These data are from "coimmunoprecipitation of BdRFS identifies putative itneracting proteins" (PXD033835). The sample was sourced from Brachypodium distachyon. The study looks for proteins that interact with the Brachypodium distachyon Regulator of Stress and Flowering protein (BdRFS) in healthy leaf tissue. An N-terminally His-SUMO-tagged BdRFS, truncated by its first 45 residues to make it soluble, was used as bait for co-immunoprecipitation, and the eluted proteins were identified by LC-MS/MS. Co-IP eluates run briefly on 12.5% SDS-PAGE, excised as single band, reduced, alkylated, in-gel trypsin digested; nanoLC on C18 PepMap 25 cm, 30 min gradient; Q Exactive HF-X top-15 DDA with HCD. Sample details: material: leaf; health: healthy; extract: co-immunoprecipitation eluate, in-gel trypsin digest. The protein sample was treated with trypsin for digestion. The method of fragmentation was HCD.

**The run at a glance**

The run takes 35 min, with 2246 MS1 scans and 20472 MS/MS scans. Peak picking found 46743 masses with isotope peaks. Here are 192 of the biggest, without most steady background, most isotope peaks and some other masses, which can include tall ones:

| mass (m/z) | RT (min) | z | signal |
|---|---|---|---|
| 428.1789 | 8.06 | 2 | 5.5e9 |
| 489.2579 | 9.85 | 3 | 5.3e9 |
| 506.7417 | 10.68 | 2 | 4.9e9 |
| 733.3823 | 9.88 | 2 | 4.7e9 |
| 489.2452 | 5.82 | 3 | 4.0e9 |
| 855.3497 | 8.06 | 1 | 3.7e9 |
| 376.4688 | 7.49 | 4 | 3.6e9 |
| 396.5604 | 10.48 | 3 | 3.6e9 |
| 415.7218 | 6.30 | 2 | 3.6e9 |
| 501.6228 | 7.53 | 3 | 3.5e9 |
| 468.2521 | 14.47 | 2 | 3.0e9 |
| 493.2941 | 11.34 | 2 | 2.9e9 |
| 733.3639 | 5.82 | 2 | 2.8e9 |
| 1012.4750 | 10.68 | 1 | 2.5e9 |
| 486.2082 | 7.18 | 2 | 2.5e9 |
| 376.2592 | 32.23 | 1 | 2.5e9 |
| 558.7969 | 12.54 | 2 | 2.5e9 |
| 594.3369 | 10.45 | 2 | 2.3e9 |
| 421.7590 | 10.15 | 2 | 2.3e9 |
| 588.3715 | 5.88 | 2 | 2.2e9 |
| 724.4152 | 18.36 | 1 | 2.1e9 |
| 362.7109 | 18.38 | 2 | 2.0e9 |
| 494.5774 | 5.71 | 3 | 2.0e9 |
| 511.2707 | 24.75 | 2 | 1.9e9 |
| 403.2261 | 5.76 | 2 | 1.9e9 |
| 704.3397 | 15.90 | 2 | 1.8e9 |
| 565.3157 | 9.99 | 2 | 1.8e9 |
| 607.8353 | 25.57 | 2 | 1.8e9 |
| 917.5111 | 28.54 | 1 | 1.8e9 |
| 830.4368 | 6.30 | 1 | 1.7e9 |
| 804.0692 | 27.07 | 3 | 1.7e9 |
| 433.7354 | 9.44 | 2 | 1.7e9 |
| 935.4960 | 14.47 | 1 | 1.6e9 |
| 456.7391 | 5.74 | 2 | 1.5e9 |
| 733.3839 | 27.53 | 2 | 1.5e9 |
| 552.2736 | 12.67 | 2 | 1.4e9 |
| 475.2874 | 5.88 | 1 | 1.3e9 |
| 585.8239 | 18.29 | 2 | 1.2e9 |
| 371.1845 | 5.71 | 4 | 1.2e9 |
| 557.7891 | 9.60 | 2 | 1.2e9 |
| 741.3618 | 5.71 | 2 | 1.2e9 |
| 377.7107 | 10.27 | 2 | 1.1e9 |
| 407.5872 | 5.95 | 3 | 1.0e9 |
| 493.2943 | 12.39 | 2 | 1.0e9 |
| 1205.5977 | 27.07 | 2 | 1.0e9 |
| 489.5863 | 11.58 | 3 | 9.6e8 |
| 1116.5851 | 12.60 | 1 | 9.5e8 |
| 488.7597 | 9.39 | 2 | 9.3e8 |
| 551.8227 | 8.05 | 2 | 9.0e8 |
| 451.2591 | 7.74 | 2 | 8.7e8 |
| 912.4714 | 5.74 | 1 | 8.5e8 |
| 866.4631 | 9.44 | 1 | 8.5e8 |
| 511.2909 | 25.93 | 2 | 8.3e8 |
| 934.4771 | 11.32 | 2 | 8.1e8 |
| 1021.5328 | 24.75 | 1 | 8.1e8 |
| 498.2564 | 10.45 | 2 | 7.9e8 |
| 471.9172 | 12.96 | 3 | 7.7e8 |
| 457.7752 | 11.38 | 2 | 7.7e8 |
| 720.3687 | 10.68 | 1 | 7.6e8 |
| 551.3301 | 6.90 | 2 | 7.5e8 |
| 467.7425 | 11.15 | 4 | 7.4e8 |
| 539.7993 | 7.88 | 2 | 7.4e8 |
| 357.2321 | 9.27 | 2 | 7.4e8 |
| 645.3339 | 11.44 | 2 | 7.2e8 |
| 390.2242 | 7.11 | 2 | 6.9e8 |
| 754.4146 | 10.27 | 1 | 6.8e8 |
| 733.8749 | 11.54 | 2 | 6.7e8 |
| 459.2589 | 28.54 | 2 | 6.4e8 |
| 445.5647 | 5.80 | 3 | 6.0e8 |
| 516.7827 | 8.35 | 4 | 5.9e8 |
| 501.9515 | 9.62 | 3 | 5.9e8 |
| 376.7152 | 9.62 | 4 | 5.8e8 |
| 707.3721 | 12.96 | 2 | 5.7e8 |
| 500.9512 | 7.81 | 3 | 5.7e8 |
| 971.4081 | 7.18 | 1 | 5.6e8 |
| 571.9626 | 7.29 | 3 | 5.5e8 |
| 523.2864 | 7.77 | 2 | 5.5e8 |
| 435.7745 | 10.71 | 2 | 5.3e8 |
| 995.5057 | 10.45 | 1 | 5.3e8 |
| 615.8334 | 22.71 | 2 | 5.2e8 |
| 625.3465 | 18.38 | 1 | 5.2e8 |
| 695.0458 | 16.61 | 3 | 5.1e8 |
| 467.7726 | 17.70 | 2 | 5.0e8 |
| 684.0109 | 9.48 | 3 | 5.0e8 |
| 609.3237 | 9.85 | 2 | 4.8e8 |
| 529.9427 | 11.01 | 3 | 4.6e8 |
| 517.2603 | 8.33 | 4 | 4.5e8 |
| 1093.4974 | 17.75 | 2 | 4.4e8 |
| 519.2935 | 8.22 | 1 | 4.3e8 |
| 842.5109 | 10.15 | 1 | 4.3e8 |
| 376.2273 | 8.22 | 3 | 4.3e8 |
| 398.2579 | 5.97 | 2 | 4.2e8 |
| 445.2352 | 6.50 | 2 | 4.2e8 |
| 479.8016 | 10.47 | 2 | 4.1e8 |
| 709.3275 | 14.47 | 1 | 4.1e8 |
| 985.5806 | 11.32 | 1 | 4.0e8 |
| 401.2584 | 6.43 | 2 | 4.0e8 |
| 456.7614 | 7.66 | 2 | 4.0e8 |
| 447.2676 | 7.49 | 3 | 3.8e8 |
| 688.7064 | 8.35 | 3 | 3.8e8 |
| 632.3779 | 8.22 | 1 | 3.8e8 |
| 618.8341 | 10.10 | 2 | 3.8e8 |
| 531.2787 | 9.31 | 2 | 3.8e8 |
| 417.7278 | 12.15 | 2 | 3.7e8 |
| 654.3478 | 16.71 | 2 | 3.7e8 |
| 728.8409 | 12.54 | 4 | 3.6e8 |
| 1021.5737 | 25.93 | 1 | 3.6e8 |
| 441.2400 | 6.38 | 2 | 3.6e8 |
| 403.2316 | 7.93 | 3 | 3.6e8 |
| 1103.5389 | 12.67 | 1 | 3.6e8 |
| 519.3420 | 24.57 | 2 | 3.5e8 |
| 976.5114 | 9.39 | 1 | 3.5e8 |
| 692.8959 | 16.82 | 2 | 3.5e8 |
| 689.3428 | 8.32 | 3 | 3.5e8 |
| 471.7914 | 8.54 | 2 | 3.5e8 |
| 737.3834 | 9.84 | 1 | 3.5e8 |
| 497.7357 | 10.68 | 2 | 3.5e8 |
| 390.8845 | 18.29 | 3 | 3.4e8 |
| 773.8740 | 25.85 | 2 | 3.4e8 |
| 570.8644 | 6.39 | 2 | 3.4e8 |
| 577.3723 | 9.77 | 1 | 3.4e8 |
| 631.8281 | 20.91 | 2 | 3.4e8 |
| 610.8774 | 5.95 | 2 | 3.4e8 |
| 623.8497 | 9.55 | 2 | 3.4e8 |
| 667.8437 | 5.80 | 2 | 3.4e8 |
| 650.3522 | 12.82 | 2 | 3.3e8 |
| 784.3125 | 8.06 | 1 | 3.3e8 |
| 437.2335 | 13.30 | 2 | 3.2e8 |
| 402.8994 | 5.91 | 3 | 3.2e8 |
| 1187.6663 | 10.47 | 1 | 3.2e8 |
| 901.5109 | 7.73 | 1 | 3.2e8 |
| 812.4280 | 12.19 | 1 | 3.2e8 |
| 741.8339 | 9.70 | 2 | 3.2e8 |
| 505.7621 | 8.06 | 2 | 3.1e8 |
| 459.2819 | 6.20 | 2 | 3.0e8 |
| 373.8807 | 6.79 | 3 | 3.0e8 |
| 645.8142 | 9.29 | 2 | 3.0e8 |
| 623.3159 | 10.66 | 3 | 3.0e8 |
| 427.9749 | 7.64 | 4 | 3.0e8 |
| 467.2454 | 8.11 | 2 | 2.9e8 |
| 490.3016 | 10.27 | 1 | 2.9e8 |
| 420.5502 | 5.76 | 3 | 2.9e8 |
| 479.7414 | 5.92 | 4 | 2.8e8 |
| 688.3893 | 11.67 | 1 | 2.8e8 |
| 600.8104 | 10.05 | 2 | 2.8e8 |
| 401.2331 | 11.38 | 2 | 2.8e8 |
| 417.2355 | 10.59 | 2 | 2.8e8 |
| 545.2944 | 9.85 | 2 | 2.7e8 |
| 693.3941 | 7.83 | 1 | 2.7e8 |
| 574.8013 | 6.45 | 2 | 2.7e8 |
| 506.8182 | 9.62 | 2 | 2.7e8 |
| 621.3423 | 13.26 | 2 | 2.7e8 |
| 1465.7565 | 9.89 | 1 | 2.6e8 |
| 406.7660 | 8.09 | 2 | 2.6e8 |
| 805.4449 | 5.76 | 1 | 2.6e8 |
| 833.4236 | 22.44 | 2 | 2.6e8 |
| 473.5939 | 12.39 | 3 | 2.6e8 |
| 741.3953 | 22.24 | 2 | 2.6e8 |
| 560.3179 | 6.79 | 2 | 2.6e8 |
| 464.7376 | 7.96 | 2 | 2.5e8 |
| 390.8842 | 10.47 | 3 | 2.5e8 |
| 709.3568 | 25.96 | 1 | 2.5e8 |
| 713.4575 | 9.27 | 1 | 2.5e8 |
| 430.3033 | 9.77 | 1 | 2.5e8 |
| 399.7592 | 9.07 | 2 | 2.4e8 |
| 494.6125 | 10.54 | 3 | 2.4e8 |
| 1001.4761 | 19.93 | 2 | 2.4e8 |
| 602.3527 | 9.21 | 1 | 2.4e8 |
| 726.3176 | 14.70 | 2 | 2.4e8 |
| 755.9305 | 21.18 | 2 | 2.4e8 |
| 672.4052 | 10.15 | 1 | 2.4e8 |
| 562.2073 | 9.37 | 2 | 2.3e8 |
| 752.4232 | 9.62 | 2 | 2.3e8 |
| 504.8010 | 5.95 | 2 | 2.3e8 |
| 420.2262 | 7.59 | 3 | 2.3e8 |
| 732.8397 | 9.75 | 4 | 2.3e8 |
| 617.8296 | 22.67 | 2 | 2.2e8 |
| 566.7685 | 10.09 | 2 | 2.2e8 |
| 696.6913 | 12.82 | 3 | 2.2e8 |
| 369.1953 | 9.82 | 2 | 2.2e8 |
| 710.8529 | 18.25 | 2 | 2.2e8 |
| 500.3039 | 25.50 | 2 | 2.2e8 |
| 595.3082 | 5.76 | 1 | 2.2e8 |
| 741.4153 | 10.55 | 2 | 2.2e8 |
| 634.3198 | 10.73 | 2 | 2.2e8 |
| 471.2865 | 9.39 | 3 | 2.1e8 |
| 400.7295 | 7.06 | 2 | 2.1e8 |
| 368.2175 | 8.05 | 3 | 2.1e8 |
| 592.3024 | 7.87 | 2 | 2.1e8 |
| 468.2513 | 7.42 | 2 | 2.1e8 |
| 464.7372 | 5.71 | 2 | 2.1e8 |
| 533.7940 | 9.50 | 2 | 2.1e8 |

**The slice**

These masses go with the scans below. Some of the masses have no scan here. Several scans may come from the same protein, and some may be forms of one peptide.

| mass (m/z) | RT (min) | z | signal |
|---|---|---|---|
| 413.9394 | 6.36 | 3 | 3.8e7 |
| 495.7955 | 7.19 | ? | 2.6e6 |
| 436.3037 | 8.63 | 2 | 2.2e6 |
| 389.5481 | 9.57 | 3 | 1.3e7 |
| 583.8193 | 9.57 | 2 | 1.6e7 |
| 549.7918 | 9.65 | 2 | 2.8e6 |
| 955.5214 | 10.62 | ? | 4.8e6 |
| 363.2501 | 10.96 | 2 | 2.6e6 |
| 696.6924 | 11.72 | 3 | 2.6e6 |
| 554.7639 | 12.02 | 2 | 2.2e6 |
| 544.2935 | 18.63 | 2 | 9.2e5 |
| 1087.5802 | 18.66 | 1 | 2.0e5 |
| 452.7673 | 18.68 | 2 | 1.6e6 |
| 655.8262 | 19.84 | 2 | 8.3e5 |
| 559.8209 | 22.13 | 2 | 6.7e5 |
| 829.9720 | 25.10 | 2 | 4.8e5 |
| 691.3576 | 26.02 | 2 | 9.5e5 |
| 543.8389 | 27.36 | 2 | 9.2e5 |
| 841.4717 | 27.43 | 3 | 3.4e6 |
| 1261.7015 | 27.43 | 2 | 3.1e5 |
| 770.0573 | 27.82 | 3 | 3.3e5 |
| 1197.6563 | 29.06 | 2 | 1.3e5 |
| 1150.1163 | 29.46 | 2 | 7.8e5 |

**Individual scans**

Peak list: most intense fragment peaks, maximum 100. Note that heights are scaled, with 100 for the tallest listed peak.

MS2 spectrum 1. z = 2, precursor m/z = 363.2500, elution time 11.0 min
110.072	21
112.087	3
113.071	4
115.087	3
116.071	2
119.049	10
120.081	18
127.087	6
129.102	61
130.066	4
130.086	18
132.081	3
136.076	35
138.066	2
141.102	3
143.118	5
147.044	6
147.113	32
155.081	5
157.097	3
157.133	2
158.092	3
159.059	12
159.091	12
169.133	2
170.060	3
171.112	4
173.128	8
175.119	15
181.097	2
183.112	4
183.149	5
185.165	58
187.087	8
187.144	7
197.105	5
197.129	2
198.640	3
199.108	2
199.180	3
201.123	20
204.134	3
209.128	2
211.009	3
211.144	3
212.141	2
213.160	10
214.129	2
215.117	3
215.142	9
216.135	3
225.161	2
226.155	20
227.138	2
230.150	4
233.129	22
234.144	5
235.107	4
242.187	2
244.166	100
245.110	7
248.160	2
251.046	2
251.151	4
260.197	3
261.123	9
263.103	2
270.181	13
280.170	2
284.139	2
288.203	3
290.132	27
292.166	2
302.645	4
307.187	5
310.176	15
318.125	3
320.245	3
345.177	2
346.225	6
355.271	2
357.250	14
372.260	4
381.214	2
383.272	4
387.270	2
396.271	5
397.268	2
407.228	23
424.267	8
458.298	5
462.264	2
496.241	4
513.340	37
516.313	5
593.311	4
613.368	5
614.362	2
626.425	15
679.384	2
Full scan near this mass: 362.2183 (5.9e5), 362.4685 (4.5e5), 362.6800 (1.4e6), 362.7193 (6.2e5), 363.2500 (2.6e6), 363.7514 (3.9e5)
Ion assignments:
| m/z | ion |
|---|---|
| 147.11 | y1 |
| 244.17 | y2 |
| 357.25 | y3 |
| 513.34 | y5 |
| 626.43 | y6 |
| 213.16 | b2 |
| 270.18 | b3 |
| 129.10 | y1-18 |
| 130.09 | y1-17 |
| 226.16 | y2-18 |
| 227.14 | y2-17 |
| 185.17 | a2 |
| 242.19 | a3 |
Best hit: VLGVLPK [0.45] / VIGVIPK [0.45]
The sequence fits with Ile and with Leu.
From: aspartate carbamoyltransferase (LOC100827799, I1I2B2)

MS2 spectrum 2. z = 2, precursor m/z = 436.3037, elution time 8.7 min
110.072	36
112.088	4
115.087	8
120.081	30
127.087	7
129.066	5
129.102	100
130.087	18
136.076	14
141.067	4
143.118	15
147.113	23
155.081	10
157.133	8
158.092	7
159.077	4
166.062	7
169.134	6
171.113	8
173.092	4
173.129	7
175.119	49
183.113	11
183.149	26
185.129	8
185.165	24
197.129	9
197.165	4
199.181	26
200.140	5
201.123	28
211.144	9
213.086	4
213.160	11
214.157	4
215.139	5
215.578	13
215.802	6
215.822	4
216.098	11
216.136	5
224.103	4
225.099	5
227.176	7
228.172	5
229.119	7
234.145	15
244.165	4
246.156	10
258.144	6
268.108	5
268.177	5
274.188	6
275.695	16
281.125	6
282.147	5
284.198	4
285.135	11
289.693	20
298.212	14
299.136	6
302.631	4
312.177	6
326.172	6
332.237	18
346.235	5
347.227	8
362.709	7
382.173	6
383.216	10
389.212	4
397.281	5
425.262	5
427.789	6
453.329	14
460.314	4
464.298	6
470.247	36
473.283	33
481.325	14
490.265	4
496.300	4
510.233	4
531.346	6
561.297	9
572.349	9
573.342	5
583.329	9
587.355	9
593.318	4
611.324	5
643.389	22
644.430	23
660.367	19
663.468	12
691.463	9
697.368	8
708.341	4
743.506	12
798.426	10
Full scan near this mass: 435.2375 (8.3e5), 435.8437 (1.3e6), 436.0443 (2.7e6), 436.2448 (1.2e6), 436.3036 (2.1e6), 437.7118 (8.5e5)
Ion assignments:
| m/z | ion |
|---|---|
| 147.11 | y1 |
| 234.15 | y2 |
| 347.23 | y3 |
| 460.31 | y4 |
| 531.35 | y5 |
| 644.43 | y6 |
| 743.51 | y7 |
| 228.17 | b2 |
| 129.10 | y1-18 |
| 130.09 | y1-17 |
| 216.14 | y2-18 |
| 211.14 | b2-17 |
| 427.79 | prec-17^2+ |
Best hit: KVLALLSK [0.90]
From: valine--tRNA ligase (LOC100833141, I1H3J7)

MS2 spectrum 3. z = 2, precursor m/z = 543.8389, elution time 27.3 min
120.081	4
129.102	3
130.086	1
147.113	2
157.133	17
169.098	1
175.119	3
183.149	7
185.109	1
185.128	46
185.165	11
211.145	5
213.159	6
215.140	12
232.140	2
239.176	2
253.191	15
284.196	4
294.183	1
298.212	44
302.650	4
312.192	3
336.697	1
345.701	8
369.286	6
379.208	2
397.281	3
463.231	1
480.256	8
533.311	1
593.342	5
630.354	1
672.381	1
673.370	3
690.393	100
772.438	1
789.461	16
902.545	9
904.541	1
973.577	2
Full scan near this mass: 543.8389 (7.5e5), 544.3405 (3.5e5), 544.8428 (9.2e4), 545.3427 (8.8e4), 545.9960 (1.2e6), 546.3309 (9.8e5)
Ion assignments:
| m/z | ion |
|---|---|
| 175.12 | y1 |
| 232.14 | y2 |
| 379.21 | y3 |
| 480.26 | y4 |
| 593.34 | y5 |
| 690.39 | y6 |
| 345.70 | y6^2+ |
| 789.46 | y7 |
| 902.55 | y8 |
| 973.58 | y9 |
| 185.13 | b2 |
| 298.21 | b3 |
| 397.28 | b4 |
| 463.23 | y4-17 |
| 672.38 | y6-18 |
| 673.37 | y6-17 |
| 336.70 | y6-18^2+ |
| 772.44 | y7-17 |
| 157.13 | a2 |
| 369.29 | a4 |
| 183.15 | internal PL-28 |
| 185.17 | internal IV-28 |
| 211.15 | internal PL |
| 213.16 | internal IV |
| 215.14 | internal LT |
| 284.20 | internal AIV |
| 294.18 | internal PLT-18 |
| 312.19 | internal PLT |
| 120.08 | Imm-F |
Best hit: LAIVPLTFGR [0.99]
From: valine--tRNA ligase (LOC100833141, I1H3J7)

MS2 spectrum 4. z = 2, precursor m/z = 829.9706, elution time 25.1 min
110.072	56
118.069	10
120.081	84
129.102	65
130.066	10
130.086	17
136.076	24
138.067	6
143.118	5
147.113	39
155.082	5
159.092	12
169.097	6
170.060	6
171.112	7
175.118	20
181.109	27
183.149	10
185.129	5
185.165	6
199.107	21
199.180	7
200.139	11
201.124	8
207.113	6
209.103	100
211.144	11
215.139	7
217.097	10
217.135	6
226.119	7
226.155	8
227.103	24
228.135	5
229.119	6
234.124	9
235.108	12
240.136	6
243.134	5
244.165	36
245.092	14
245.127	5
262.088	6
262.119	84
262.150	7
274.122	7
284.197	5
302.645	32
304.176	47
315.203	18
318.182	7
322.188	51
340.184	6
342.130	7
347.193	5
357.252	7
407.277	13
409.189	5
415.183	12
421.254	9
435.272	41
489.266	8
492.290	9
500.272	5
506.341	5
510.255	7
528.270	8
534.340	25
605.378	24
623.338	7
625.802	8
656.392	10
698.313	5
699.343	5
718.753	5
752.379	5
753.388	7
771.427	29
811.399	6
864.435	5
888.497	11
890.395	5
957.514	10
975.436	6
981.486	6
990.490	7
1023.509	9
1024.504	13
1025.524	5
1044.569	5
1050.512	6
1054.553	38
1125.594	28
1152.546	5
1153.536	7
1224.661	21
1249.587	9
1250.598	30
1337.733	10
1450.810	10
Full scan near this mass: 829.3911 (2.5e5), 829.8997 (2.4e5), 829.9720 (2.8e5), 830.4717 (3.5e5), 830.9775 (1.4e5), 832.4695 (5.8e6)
Ion assignments:
| m/z | ion |
|---|---|
| 147.11 | y1 |
| 244.17 | y2 |
| 357.25 | y3 |
| 771.43 | y7 |
| 957.51 | y8 |
| 1054.55 | y9 |
| 1125.59 | y10 |
| 1224.66 | y11 |
| 1337.73 | y12 |
| 209.10 | b2 |
| 322.19 | b3 |
| 435.27 | b4 |
| 534.34 | b5 |
| 605.38 | b6 |
| 888.50 | b8 |
| 129.10 | y1-18 |
| 130.09 | y1-17 |
| 226.16 | y2-18 |
| 304.18 | b3-18 |
| 181.11 | a2 |
| 407.28 | a4 |
| 506.34 | a5 |
| 143.12 | internal VA-28 |
| 169.10 | internal AP |
| 171.11 | internal VA |
| 183.15 | internal LP-28 |
| 185.13 | internal AL |
| 199.11 | internal PT |
| 201.12 | internal DL-28 |
| 211.14 | internal LP |
| 229.12 | internal DL |
| 284.20 | internal IVA |
| 415.18 | internal PTTD |
| 528.27 | internal PTTDL |
| 698.31 | internal PWPTTD |
| 110.07 | Imm-H |
| 159.09 | Imm-W |
Best hit: HALIVAPWPTTDLPK [0.99]
From: valine--tRNA ligase (LOC100833141, I1H3J7)

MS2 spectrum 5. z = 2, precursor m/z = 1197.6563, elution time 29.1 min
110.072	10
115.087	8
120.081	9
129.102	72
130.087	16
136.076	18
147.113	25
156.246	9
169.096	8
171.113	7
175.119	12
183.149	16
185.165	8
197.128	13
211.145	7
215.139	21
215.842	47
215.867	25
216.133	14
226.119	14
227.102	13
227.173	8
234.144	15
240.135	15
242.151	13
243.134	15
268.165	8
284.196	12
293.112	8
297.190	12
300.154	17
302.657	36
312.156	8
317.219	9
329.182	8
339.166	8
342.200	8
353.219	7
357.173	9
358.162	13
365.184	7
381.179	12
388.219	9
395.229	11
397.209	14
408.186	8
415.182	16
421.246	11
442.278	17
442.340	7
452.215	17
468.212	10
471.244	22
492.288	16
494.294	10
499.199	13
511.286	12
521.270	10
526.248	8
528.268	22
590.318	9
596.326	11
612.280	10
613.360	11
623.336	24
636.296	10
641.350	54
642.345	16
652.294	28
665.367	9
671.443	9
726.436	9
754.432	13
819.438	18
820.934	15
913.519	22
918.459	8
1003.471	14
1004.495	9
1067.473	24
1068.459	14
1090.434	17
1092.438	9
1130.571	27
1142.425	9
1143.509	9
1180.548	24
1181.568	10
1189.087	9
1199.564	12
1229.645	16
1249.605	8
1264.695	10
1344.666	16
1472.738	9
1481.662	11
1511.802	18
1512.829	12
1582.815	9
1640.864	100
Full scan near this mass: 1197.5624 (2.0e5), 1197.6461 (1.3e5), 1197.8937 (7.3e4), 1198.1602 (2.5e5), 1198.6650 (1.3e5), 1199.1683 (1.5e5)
Ion assignments:
| m/z | ion |
|---|---|
| 175.12 | y1 |
| 442.28 | y4 |
| 819.44 | y7 |
| 1130.57 | y10 |
| 1229.65 | y11 |
| 1344.67 | y12 |
| 1640.86 | y15 |
| 820.93 | y15^2+ |
| 227.17 | b2 |
| 342.20 | b3 |
| 471.24 | b4 |
| 641.35 | b6 |
| 754.43 | b7 |
| 1264.70 | b12 |
| 623.34 | b6-18 |
| 726.44 | a7 |
| 268.17 | internal GIP |
| 284.20 | internal LGI |
| 297.19 | internal PAK |
| 300.15 | internal ELG |
| 312.16 | internal DVP |
| 358.16 | internal LDE |
| 415.18 | internal DELG |
| 511.29 | internal PAKDV |
| 120.08 | Imm-F |
Best hit: LLDELGIPAKDVPVDEFTPLGR [0.98]
From: isopentenyl-diphosphate Delta-isomerase (LOC100828970, I1GTN8)

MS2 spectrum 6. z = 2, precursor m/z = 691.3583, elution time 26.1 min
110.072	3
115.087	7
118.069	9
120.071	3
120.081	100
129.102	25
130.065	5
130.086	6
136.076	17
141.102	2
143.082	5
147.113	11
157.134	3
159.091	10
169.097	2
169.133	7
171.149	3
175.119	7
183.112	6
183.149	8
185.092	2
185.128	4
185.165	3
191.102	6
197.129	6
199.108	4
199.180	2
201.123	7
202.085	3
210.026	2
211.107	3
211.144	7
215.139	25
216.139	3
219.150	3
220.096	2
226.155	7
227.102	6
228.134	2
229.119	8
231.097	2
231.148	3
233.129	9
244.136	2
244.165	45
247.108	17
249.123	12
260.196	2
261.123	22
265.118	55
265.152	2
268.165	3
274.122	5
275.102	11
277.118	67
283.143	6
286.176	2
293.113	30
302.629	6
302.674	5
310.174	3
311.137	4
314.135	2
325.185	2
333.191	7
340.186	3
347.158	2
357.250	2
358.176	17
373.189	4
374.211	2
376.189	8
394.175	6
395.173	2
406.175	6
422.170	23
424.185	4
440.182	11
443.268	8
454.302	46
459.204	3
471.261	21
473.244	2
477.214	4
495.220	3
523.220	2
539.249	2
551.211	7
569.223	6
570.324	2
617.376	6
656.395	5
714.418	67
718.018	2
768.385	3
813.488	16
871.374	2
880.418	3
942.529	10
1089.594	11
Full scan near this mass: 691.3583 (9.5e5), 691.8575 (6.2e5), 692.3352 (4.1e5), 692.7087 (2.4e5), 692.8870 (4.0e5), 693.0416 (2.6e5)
Ion assignments:
| m/z | ion |
|---|---|
| 147.11 | y1 |
| 244.17 | y2 |
| 357.25 | y3 |
| 454.30 | y4 |
| 714.42 | y6 |
| 813.49 | y7 |
| 942.53 | y8 |
| 1089.59 | y9 |
| 293.11 | b2 |
| 440.18 | b3 |
| 569.22 | b4 |
| 129.10 | y1-18 |
| 130.09 | y1-17 |
| 226.16 | y2-18 |
| 275.10 | b2-18 |
| 422.17 | b3-18 |
| 551.21 | b4-18 |
| 265.12 | a2 |
| 169.13 | internal VP-28 |
| 183.15 | internal PL-28 |
| 197.13 | internal VP |
| 201.12 | internal EV-28 |
| 211.11 | internal EV-18 |
| 211.14 | internal PL |
| 229.12 | internal EV |
| 233.13 | internal PY-28 |
| 249.12 | internal FE-28 |
| 261.12 | internal PY |
| 277.12 | internal FE |
| 283.14 | internal YF-28 |
| 311.14 | internal YF |
| 358.18 | internal PYP |
| 376.19 | internal FEV |
| 471.26 | internal PYPL |
| 539.25 | internal YFEV |
| 120.08 | Imm-F |
| 136.08 | Imm-Y |
Best hit: EYFEVPYPLPK [0.99]
From: Aminopeptidase (LOC100827486, I1HYR8)

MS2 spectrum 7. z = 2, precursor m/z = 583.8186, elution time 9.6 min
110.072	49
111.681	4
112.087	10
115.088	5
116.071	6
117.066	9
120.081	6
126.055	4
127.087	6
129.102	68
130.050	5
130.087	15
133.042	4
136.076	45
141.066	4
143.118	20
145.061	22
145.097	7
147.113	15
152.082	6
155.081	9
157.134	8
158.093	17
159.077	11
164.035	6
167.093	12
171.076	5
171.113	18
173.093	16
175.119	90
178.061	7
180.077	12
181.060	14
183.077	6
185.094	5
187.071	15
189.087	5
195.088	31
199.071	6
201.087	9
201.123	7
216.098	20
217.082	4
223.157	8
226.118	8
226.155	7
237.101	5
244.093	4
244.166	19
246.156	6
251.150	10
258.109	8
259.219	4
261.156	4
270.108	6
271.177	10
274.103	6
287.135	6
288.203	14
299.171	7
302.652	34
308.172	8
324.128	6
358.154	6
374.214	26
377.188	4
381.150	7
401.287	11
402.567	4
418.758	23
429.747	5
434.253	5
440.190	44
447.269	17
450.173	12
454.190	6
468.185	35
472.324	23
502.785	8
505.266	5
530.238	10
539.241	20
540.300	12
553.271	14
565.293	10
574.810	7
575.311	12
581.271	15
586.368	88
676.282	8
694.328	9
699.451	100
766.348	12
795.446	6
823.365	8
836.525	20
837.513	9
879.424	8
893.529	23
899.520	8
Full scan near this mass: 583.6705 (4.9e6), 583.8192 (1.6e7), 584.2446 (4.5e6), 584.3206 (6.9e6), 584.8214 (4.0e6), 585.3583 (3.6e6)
Ion assignments:
| m/z | ion |
|---|---|
| 175.12 | y1 |
| 288.20 | y2 |
| 401.29 | y3 |
| 472.32 | y4 |
| 586.37 | y5 |
| 699.45 | y6 |
| 418.76 | y7^2+ |
| 893.53 | y8 |
| 447.27 | y8^2+ |
| 540.30 | y10^2+ |
| 145.06 | b2 |
| 274.10 | b3 |
| 468.19 | b5 |
| 581.27 | b6 |
| 766.35 | b8 |
| 879.42 | b9 |
| 158.09 | y1-17 |
| 271.18 | y2-17 |
| 502.79 | y9-18^2+ |
| 450.17 | b5-18 |
| 117.07 | a2 |
| 440.19 | a5 |
| 553.27 | a6 |
| 574.81 | prec-18^2+ |
| 159.08 | internal GE-28 |
| 167.09 | internal GH-28 |
| 187.07 | internal GE |
| 195.09 | internal GH |
| 223.16 | internal HL-28 |
| 244.09 | internal GEG |
| 251.15 | internal HL |
| 299.17 | internal LNA |
| 308.17 | internal GHL |
| 324.13 | internal EGH |
| 381.15 | internal GEGH |
| 110.07 | Imm-H |
| 112.09 | Imm-R-17 |
Best hit: SGEGHLNALLR [0.99]
From: Aminopeptidase (LOC100827486, I1HYR8)

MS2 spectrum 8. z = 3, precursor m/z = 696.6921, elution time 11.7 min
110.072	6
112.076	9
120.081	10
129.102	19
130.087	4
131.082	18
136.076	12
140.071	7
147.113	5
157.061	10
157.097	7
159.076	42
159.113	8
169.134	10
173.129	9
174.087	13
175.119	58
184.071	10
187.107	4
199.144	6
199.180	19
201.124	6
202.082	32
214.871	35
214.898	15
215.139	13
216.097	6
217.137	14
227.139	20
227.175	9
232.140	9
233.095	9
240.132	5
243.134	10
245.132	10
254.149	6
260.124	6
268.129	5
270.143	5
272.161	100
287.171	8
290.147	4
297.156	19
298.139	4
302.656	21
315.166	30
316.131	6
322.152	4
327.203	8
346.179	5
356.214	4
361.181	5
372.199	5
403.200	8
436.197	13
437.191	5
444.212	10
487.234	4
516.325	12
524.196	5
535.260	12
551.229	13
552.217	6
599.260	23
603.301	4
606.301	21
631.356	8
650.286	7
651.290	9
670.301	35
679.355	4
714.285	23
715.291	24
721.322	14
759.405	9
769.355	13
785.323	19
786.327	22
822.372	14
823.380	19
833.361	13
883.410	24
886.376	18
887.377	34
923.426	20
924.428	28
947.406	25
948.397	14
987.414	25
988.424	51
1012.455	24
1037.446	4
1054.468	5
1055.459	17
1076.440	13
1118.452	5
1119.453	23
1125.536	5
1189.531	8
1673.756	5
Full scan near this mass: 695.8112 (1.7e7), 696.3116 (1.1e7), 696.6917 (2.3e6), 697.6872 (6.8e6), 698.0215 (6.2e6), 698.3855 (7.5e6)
Ion assignments: no ion series assigned
Best hit: unassigned

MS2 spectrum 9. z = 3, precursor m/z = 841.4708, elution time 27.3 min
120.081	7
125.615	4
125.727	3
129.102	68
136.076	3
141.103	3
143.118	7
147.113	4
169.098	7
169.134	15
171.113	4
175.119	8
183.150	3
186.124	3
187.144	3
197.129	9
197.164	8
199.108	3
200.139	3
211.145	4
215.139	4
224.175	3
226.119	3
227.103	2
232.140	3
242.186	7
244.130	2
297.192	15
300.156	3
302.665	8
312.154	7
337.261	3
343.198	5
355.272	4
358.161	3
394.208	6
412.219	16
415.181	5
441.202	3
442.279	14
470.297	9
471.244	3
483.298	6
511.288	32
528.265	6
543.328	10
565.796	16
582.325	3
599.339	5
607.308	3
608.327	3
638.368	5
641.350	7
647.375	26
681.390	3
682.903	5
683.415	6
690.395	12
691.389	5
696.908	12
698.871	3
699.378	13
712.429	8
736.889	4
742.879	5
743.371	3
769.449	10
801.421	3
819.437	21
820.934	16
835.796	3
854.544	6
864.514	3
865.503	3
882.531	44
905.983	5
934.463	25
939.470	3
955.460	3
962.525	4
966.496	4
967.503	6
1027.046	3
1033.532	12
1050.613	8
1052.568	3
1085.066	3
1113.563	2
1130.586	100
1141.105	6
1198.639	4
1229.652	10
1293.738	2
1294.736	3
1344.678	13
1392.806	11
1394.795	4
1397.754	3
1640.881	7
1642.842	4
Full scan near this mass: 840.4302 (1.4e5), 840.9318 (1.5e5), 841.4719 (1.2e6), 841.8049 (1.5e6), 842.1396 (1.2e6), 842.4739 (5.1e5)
Relative to scan 5, this peptide measures about 128.09 Da heavier. Recurring here: that scan's y1, y4, y7, y10, y11, y12, y15 and y15^2+. Shifted by that mass: that scan's b2 to 355.27 (b3 here), b3 to 470.30 (b4 here), b4 to 599.34 (b5 here), b6 to 769.45 (b7 here), b7 to 882.53 (b8 here).
Ion assignments:
| m/z | ion |
|---|---|
| 175.12 | y1 |
| 232.14 | y2 |
| 442.28 | y4 |
| 543.33 | y5 |
| 690.40 | y6 |
| 819.44 | y7 |
| 934.46 | y8 |
| 1033.53 | y9 |
| 1130.59 | y10 |
| 565.80 | y10^2+ |
| 1229.65 | y11 |
| 1344.68 | y12 |
| 736.89 | y13^2+ |
| 1640.88 | y15 |
| 820.93 | y15^2+ |
| 905.98 | y17^2+ |
| 962.53 | y18^2+ |
| 1027.05 | y19^2+ |
| 1141.11 | y21^2+ |
| 242.19 | b2 |
| 355.27 | b3 |
| 470.30 | b4 |
| 599.34 | b5 |
| 712.43 | b6 |
| 769.45 | b7 |
| 882.53 | b8 |
| 1050.61 | b10 |
| 1293.74 | b12 |
| 647.38 | b12^2+ |
| 1392.81 | b13 |
| 696.91 | b13^2+ |
| 801.42 | y7-18 |
| 1113.56 | y10-17 |
| 224.18 | b2-18 |
| 337.26 | b3-18 |
| 169.13 | b3-18^2+ |
| 864.51 | b8-18 |
| 865.50 | b8-17 |
| 638.37 | b12-18^2+ |
| 835.80 | prec-17^3+ |
| 141.10 | internal PA-28 |
| 143.12 | internal LG-28 |
| 169.10 | internal PA |
| 171.11 | internal LG |
| 183.15 | internal IP-28 |
| 197.13 | internal VP |
| 199.11 | internal TP |
| 200.14 | internal AK |
| 211.15 | internal IP |
| 244.13 | internal KD |
| 297.19 | internal PAK |
| 300.16 | internal ELG |
| 312.15 | internal DVP |
| 343.20 | internal KDV |
| 358.16 | internal LDE |
| 412.22 | internal PAKD |
| 415.18 | internal DELG |
| 471.24 | internal LLDE |
| 511.29 | internal PAKDV |
| 120.08 | Imm-F |
| 1294.74 | b12 13C |
Best hit: KLLDELGIPAKDVPVDEFTPLGR [0.99]
From: isopentenyl-diphosphate Delta-isomerase (LOC100828970, I1GTN8)

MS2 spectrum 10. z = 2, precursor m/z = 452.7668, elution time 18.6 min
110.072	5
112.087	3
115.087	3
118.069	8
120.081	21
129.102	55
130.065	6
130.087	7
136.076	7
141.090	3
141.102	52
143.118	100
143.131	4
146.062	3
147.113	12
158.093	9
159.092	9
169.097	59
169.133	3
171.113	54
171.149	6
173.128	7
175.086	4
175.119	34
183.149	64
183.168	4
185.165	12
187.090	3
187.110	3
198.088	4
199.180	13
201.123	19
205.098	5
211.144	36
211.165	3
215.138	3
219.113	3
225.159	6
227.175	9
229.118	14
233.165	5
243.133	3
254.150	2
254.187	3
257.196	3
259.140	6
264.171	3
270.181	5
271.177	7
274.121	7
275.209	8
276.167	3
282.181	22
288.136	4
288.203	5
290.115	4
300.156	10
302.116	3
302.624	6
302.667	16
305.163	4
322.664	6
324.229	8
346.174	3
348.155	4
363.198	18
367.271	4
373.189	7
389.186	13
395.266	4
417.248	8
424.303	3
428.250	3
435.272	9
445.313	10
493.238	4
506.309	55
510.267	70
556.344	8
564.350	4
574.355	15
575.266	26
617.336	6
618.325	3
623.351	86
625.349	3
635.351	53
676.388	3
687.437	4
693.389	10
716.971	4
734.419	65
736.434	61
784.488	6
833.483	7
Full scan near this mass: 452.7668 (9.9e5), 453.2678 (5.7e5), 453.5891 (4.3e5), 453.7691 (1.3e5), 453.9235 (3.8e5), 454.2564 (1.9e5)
Ion assignments:
| m/z | ion |
|---|---|
| 175.12 | y1 |
| 288.20 | y2 |
| 435.27 | y3 |
| 506.31 | y4 |
| 635.35 | y5 |
| 734.42 | y6 |
| 833.48 | y7 |
| 417.25 | y7^2+ |
| 171.11 | b2 |
| 270.18 | b3 |
| 617.34 | b6 |
| 158.09 | y1-17 |
| 271.18 | y2-17 |
| 618.33 | y5-17 |
| 143.12 | a2 |
| 300.16 | internal VEA |
| 348.16 | internal EAF |
| 112.09 | Imm-R-17 |
| 120.08 | Imm-F |
Best hit: AVVEAFIR [0.98]
From: valine--tRNA ligase (LOC100833141, I1H3J7)
Probable second peptide in the scan: APLIFSTR/2 at m/z 452.77, with b2 169.10, y2 276.17, b3 282.18, y3 363.20, b4 395.27, y4 510.27, y5 623.35, y6 736.43

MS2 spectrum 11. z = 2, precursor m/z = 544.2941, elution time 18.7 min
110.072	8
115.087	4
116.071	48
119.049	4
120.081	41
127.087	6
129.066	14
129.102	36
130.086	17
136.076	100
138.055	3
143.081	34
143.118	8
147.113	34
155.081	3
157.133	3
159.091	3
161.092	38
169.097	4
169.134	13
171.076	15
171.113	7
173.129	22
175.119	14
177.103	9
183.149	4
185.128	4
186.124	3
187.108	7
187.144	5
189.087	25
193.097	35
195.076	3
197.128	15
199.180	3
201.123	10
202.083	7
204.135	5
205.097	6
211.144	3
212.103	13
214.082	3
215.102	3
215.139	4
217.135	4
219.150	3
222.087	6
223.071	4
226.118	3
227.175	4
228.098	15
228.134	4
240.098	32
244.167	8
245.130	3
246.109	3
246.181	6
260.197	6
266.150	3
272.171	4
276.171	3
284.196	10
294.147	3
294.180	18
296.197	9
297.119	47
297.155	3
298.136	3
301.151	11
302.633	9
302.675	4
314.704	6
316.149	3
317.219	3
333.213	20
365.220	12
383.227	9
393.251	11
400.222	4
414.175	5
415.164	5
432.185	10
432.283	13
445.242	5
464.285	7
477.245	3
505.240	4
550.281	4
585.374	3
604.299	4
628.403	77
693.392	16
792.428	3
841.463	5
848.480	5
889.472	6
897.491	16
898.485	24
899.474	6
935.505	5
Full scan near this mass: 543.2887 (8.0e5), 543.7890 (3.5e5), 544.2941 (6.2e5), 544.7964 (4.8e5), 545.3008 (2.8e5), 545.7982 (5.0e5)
Ion assignments:
| m/z | ion |
|---|---|
| 147.11 | y1 |
| 246.18 | y2 |
| 333.21 | y3 |
| 432.28 | y4 |
| 628.40 | y6 |
| 314.70 | y6^2+ |
| 848.48 | y8 |
| 240.10 | b2 |
| 297.12 | b3 |
| 129.10 | y1-18 |
| 130.09 | y1-17 |
| 222.09 | b2-18 |
| 223.07 | b2-17 |
| 212.10 | a2 |
| 296.20 | internal PVV |
| 383.23 | internal PVVS |
| 136.08 | Imm-Y |
Best hit: [Gln->pyro-Glu]-QQGYPVVSVK [0.99]
From: Aminopeptidase (LOC100827486, I1HYR8)

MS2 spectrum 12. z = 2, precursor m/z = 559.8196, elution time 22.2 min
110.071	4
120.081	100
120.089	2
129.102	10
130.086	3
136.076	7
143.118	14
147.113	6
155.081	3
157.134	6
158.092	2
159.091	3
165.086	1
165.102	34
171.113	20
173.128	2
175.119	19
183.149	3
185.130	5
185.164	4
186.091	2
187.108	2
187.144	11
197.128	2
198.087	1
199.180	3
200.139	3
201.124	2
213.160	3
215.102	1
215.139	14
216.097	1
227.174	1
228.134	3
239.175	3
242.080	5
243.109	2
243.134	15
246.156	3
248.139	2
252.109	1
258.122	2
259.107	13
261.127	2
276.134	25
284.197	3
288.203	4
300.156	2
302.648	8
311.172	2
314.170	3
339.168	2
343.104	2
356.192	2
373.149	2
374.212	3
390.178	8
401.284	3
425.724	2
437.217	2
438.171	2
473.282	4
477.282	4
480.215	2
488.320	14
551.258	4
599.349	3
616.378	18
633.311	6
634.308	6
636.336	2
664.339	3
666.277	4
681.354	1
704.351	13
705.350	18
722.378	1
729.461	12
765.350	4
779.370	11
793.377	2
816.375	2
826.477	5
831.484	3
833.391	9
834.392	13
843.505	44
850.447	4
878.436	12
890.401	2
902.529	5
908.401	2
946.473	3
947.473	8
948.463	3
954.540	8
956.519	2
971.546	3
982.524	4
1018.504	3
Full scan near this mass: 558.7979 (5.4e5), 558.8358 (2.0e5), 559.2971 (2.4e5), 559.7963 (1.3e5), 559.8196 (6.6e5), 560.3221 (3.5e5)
Ion assignments:
| m/z | ion |
|---|---|
| 175.12 | y1 |
| 288.20 | y2 |
| 401.28 | y3 |
| 488.32 | y4 |
| 616.38 | y5 |
| 729.46 | y6 |
| 843.51 | y7 |
| 276.13 | b2 |
| 390.18 | b3 |
| 158.09 | y1-17 |
| 599.35 | y5-17 |
| 826.48 | y7-17 |
| 954.54 | y8-17 |
| 477.28 | y8-18^2+ |
| 258.12 | b2-18 |
| 259.11 | b2-17 |
| 373.15 | b3-17 |
| 248.14 | a2 |
| 173.13 | internal SL-28 |
| 198.09 | internal QS-18 |
| 199.18 | internal LI-28 |
| 200.14 | internal NL-28 |
| 201.12 | internal SL |
| 216.10 | internal QS |
| 227.17 | internal LI |
| 228.13 | internal NL |
| 243.11 | internal QN |
| 356.19 | internal QNL |
| 120.08 | Imm-F |
Best hit: FQNLQSLIR [0.99]
From: valine--tRNA ligase (LOC100833141, I1H3J7)
Probable second peptide in the scan: VALEAC[Carbamidomethyl]VQAR/2 at m/z 558.80, with b2 171.11, y2 246.16, b3 284.20, y3 374.21, y4 473.28, y5 633.31, y6 704.35, y7 833.39, y8 946.47

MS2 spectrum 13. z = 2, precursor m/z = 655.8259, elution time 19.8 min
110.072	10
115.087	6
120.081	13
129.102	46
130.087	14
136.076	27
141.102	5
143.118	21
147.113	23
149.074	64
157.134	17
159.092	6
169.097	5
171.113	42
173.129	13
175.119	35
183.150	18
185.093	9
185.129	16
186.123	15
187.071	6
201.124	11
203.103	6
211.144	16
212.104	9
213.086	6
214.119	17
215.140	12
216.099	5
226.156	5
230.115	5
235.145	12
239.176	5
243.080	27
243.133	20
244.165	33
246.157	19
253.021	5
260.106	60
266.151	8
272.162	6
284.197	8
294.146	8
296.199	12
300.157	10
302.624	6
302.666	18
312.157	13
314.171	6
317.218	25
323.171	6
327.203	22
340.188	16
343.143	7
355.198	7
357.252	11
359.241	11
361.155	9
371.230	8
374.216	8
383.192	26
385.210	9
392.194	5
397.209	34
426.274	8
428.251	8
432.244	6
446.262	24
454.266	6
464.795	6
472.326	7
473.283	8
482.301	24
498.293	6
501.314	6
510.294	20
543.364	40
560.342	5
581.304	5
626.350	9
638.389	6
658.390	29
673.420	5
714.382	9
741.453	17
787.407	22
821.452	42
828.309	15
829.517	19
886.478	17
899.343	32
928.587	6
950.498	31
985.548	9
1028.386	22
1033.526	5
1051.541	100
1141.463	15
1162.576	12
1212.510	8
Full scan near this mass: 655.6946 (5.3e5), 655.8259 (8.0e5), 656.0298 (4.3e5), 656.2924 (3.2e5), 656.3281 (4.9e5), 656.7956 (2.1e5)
Ion assignments:
| m/z | ion |
|---|---|
| 175.12 | y1 |
| 246.16 | y2 |
| 359.24 | y3 |
| 472.33 | y4 |
| 543.36 | y5 |
| 658.39 | y6 |
| 821.45 | y7 |
| 950.50 | y8 |
| 1051.54 | y9 |
| 260.11 | b2 |
| 361.16 | b3 |
| 1033.53 | y9-18 |
| 1162.58 | y10-17 |
| 581.30 | y10-18^2+ |
| 243.08 | b2-17 |
| 343.14 | b3-18 |
| 300.16 | internal DAL |
| 136.08 | Imm-Y |
Best hit: MQTEYDALLAR [0.99]
From: valine--tRNA ligase (LOC100833141, I1H3J7)

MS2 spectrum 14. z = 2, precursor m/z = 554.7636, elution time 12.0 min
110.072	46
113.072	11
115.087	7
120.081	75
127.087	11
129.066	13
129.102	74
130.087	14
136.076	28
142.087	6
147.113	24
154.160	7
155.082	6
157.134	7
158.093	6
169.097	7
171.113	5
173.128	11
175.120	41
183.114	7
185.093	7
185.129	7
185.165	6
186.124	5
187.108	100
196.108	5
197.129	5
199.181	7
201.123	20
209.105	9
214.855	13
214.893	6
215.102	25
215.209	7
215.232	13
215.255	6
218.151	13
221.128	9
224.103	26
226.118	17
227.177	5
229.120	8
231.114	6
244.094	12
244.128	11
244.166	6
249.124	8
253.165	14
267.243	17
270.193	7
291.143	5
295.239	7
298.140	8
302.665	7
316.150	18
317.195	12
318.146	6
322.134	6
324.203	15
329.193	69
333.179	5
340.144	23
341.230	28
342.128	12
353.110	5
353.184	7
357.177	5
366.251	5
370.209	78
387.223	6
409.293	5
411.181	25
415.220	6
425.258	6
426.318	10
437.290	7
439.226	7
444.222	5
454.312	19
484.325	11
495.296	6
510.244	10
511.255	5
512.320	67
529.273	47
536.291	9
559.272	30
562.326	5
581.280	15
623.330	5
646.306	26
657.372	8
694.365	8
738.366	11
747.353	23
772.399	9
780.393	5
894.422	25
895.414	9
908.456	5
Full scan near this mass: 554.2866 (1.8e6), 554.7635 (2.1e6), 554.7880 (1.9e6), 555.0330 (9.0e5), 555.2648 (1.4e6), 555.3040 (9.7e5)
Ion assignments:
| m/z | ion |
|---|---|
| 147.11 | y1 |
| 218.15 | y2 |
| 333.18 | y3 |
| 559.27 | y5 |
| 646.31 | y6 |
| 747.35 | y7 |
| 894.42 | y8 |
| 215.10 | b2 |
| 129.10 | y1-18 |
| 130.09 | y1-17 |
| 201.12 | y2-17 |
| 316.15 | y3-17 |
| 187.11 | a2 |
| 342.13 | internal PED |
| 120.08 | Imm-F |
Best hit: DVFTSPEDAK [0.99]
From: valine--tRNA ligase (LOC100833141, I1H3J7)

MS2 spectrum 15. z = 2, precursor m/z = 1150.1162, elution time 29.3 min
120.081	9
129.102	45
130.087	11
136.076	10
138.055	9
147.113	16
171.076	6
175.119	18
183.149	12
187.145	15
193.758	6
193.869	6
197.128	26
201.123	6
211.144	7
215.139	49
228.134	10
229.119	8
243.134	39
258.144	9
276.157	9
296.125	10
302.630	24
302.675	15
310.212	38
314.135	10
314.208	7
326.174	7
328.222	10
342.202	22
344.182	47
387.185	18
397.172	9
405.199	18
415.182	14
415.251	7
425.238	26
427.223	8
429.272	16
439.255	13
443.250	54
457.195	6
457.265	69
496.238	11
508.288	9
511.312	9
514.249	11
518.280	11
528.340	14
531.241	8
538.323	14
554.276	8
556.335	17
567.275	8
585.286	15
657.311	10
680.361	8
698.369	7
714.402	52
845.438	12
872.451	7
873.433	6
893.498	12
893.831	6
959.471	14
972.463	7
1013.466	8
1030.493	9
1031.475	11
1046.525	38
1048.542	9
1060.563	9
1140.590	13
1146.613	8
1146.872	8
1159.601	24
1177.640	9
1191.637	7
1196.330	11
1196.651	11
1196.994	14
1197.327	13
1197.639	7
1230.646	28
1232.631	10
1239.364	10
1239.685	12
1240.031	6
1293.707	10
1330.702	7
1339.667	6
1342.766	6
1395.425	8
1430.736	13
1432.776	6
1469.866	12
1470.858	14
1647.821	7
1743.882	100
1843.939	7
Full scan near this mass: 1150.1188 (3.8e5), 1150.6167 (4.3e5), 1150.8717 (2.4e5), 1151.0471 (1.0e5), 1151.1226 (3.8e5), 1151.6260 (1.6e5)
Ion assignments:
| m/z | ion |
|---|---|
| 147.11 | y1 |
| 276.16 | y2 |
| 405.20 | y3 |
| 518.28 | y4 |
| 714.40 | y6 |
| 845.44 | y7 |
| 959.47 | y8 |
| 1046.53 | y9 |
| 1159.60 | y10 |
| 1230.65 | y11 |
| 1430.74 | y13 |
| 1743.88 | y16 |
| 872.45 | y16^2+ |
| 215.14 | b2 |
| 328.22 | b3 |
| 457.27 | b4 |
| 556.34 | b5 |
| 129.10 | y1-18 |
| 130.09 | y1-17 |
| 258.14 | y2-18 |
| 387.19 | y3-18 |
| 197.13 | b2-18 |
| 310.21 | b3-18 |
| 439.26 | b4-18 |
| 538.32 | b5-18 |
| 187.15 | a2 |
| 429.27 | a4 |
| 528.34 | a5 |
| 201.12 | internal TV |
| 229.12 | internal EV |
| 243.13 | internal LE |
| 296.13 | internal PSE-18 |
| 314.14 | internal PSE |
| 326.17 | internal EVP |
| 342.20 | internal LEV |
| 344.18 | internal TLE |
| 415.18 | internal PSET |
| 443.25 | internal TLEV |
| 514.25 | internal PSETV |
| 585.29 | internal PSETVA |
Best hit: ITLEVPSETVALSNMPVIEEK [0.99]
From: Aminopeptidase (LOC100827486, I1HYR8)

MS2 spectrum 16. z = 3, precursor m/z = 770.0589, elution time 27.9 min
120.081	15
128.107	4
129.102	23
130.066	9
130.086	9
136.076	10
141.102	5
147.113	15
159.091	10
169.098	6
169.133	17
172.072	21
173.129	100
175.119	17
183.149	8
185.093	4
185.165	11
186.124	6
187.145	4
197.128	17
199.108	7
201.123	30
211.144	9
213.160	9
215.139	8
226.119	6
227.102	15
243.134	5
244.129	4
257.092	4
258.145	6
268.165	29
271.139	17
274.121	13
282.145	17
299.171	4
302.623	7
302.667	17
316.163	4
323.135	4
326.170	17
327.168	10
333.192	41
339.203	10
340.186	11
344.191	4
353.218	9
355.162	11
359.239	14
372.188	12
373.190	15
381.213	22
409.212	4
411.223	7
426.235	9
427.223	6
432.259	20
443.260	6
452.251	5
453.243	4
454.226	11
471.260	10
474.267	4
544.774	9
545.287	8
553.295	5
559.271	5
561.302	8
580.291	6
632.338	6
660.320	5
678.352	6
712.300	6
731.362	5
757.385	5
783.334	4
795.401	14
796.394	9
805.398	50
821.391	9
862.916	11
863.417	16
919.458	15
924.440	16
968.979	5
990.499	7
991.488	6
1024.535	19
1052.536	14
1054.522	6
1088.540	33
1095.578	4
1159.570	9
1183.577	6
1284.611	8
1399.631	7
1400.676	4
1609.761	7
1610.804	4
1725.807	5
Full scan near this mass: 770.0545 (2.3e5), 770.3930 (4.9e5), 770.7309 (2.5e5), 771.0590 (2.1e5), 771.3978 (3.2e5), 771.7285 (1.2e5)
Ion assignments:
| m/z | ion |
|---|---|
| 175.12 | y1 |
| 359.24 | y3 |
| 474.27 | y4 |
| 632.34 | y6 |
| 795.40 | y7 |
| 924.44 | y8 |
| 1052.54 | y9 |
| 1183.58 | y10 |
| 1284.61 | y11 |
| 1399.63 | y12 |
| 1609.76 | y14 |
| 805.40 | y14^2+ |
| 862.92 | y15^2+ |
| 919.46 | y16^2+ |
| 968.98 | y17^2+ |
| 1054.52 | y19^2+ |
| 201.12 | b2 |
| 258.15 | b3 |
| 372.19 | b4 |
| 471.26 | b5 |
| 1024.54 | b10 |
| 757.39 | b14^2+ |
| 796.39 | y14-18^2+ |
| 355.16 | b4-17 |
| 453.24 | b5-18 |
| 454.23 | b5-17 |
| 173.13 | a2 |
| 344.19 | a4 |
| 443.26 | a5 |
| 271.14 | internal GNV |
| 326.17 | internal IDP |
| 136.08 | Imm-Y |
| 863.42 | y15^2+ 13C |
Best hit: SLGNVIDPLDTMKEYGTDALR [0.99]
From: valine--tRNA ligase (LOC100833141, I1H3J7)

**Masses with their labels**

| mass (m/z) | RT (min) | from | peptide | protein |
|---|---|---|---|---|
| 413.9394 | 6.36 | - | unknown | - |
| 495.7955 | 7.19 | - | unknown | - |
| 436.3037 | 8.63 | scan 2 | KVLALLSK | valine--tRNA ligase (I1H3J7) |
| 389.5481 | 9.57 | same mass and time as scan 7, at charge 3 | SGEGHLNALLR | Aminopeptidase (I1HYR8) |
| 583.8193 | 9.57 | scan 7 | SGEGHLNALLR | Aminopeptidase (I1HYR8) |
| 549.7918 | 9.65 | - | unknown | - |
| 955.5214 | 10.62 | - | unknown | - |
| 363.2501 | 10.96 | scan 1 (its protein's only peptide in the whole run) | VLGVLPK (I or L uncertain) | aspartate carbamoyltransferase (I1I2B2) (rests on one peptide) |
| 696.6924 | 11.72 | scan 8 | unknown | - |
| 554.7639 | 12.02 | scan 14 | DVFTSPEDAK | valine--tRNA ligase (I1H3J7) |
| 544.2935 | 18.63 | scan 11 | [Gln->pyro-Glu]-QQGYPVVSVK | Aminopeptidase (I1HYR8) |
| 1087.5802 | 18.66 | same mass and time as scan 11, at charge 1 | [Gln->pyro-Glu]-QQGYPVVSVK | Aminopeptidase (I1HYR8) |
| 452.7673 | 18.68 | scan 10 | AVVEAFIR | valine--tRNA ligase (I1H3J7) |
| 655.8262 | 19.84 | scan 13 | MQTEYDALLAR | valine--tRNA ligase (I1H3J7) |
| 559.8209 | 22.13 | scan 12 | FQNLQSLIR | valine--tRNA ligase (I1H3J7) |
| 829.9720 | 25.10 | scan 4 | HALIVAPWPTTDLPK | valine--tRNA ligase (I1H3J7) |
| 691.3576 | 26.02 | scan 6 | EYFEVPYPLPK | Aminopeptidase (I1HYR8) |
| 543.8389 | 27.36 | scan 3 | LAIVPLTFGR | valine--tRNA ligase (I1H3J7) |
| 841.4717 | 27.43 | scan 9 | KLLDELGIPAKDVPVDEFTPLGR | isopentenyl-diphosphate Delta-isomerase (I1GTN8) |
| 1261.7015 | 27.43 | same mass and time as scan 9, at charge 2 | KLLDELGIPAKDVPVDEFTPLGR | isopentenyl-diphosphate Delta-isomerase (I1GTN8) |
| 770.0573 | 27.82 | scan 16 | SLGNVIDPLDTMKEYGTDALR | valine--tRNA ligase (I1H3J7) |
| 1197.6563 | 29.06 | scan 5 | LLDELGIPAKDVPVDEFTPLGR | isopentenyl-diphosphate Delta-isomerase (I1GTN8) |
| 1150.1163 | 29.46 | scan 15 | ITLEVPSETVALSNMPVIEEK | Aminopeptidase (I1HYR8) |

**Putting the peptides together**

- Scans 2, 3, 4, 10, 12, 13, 14 and 16: 8 peptides of valine--tRNA ligase (LOC100833141, I1H3J7). These scans cover residues 51-60, 207-214, 300-309, 593-613, 780-794, 802-810, 846-853 and 907-917 of its 962 residues.
- Scans 5 and 9: 2 peptides of isopentenyl-diphosphate Delta-isomerase (LOC100828970, I1GTN8). These scans cover residues 115-137 of its 236 residues.
- Scans 6, 7, 11 and 15: 4 peptides of Aminopeptidase (LOC100827486, I1HYR8). These scans cover residues 167-187, 256-266, 461-470 and 655-665 of its 878 residues.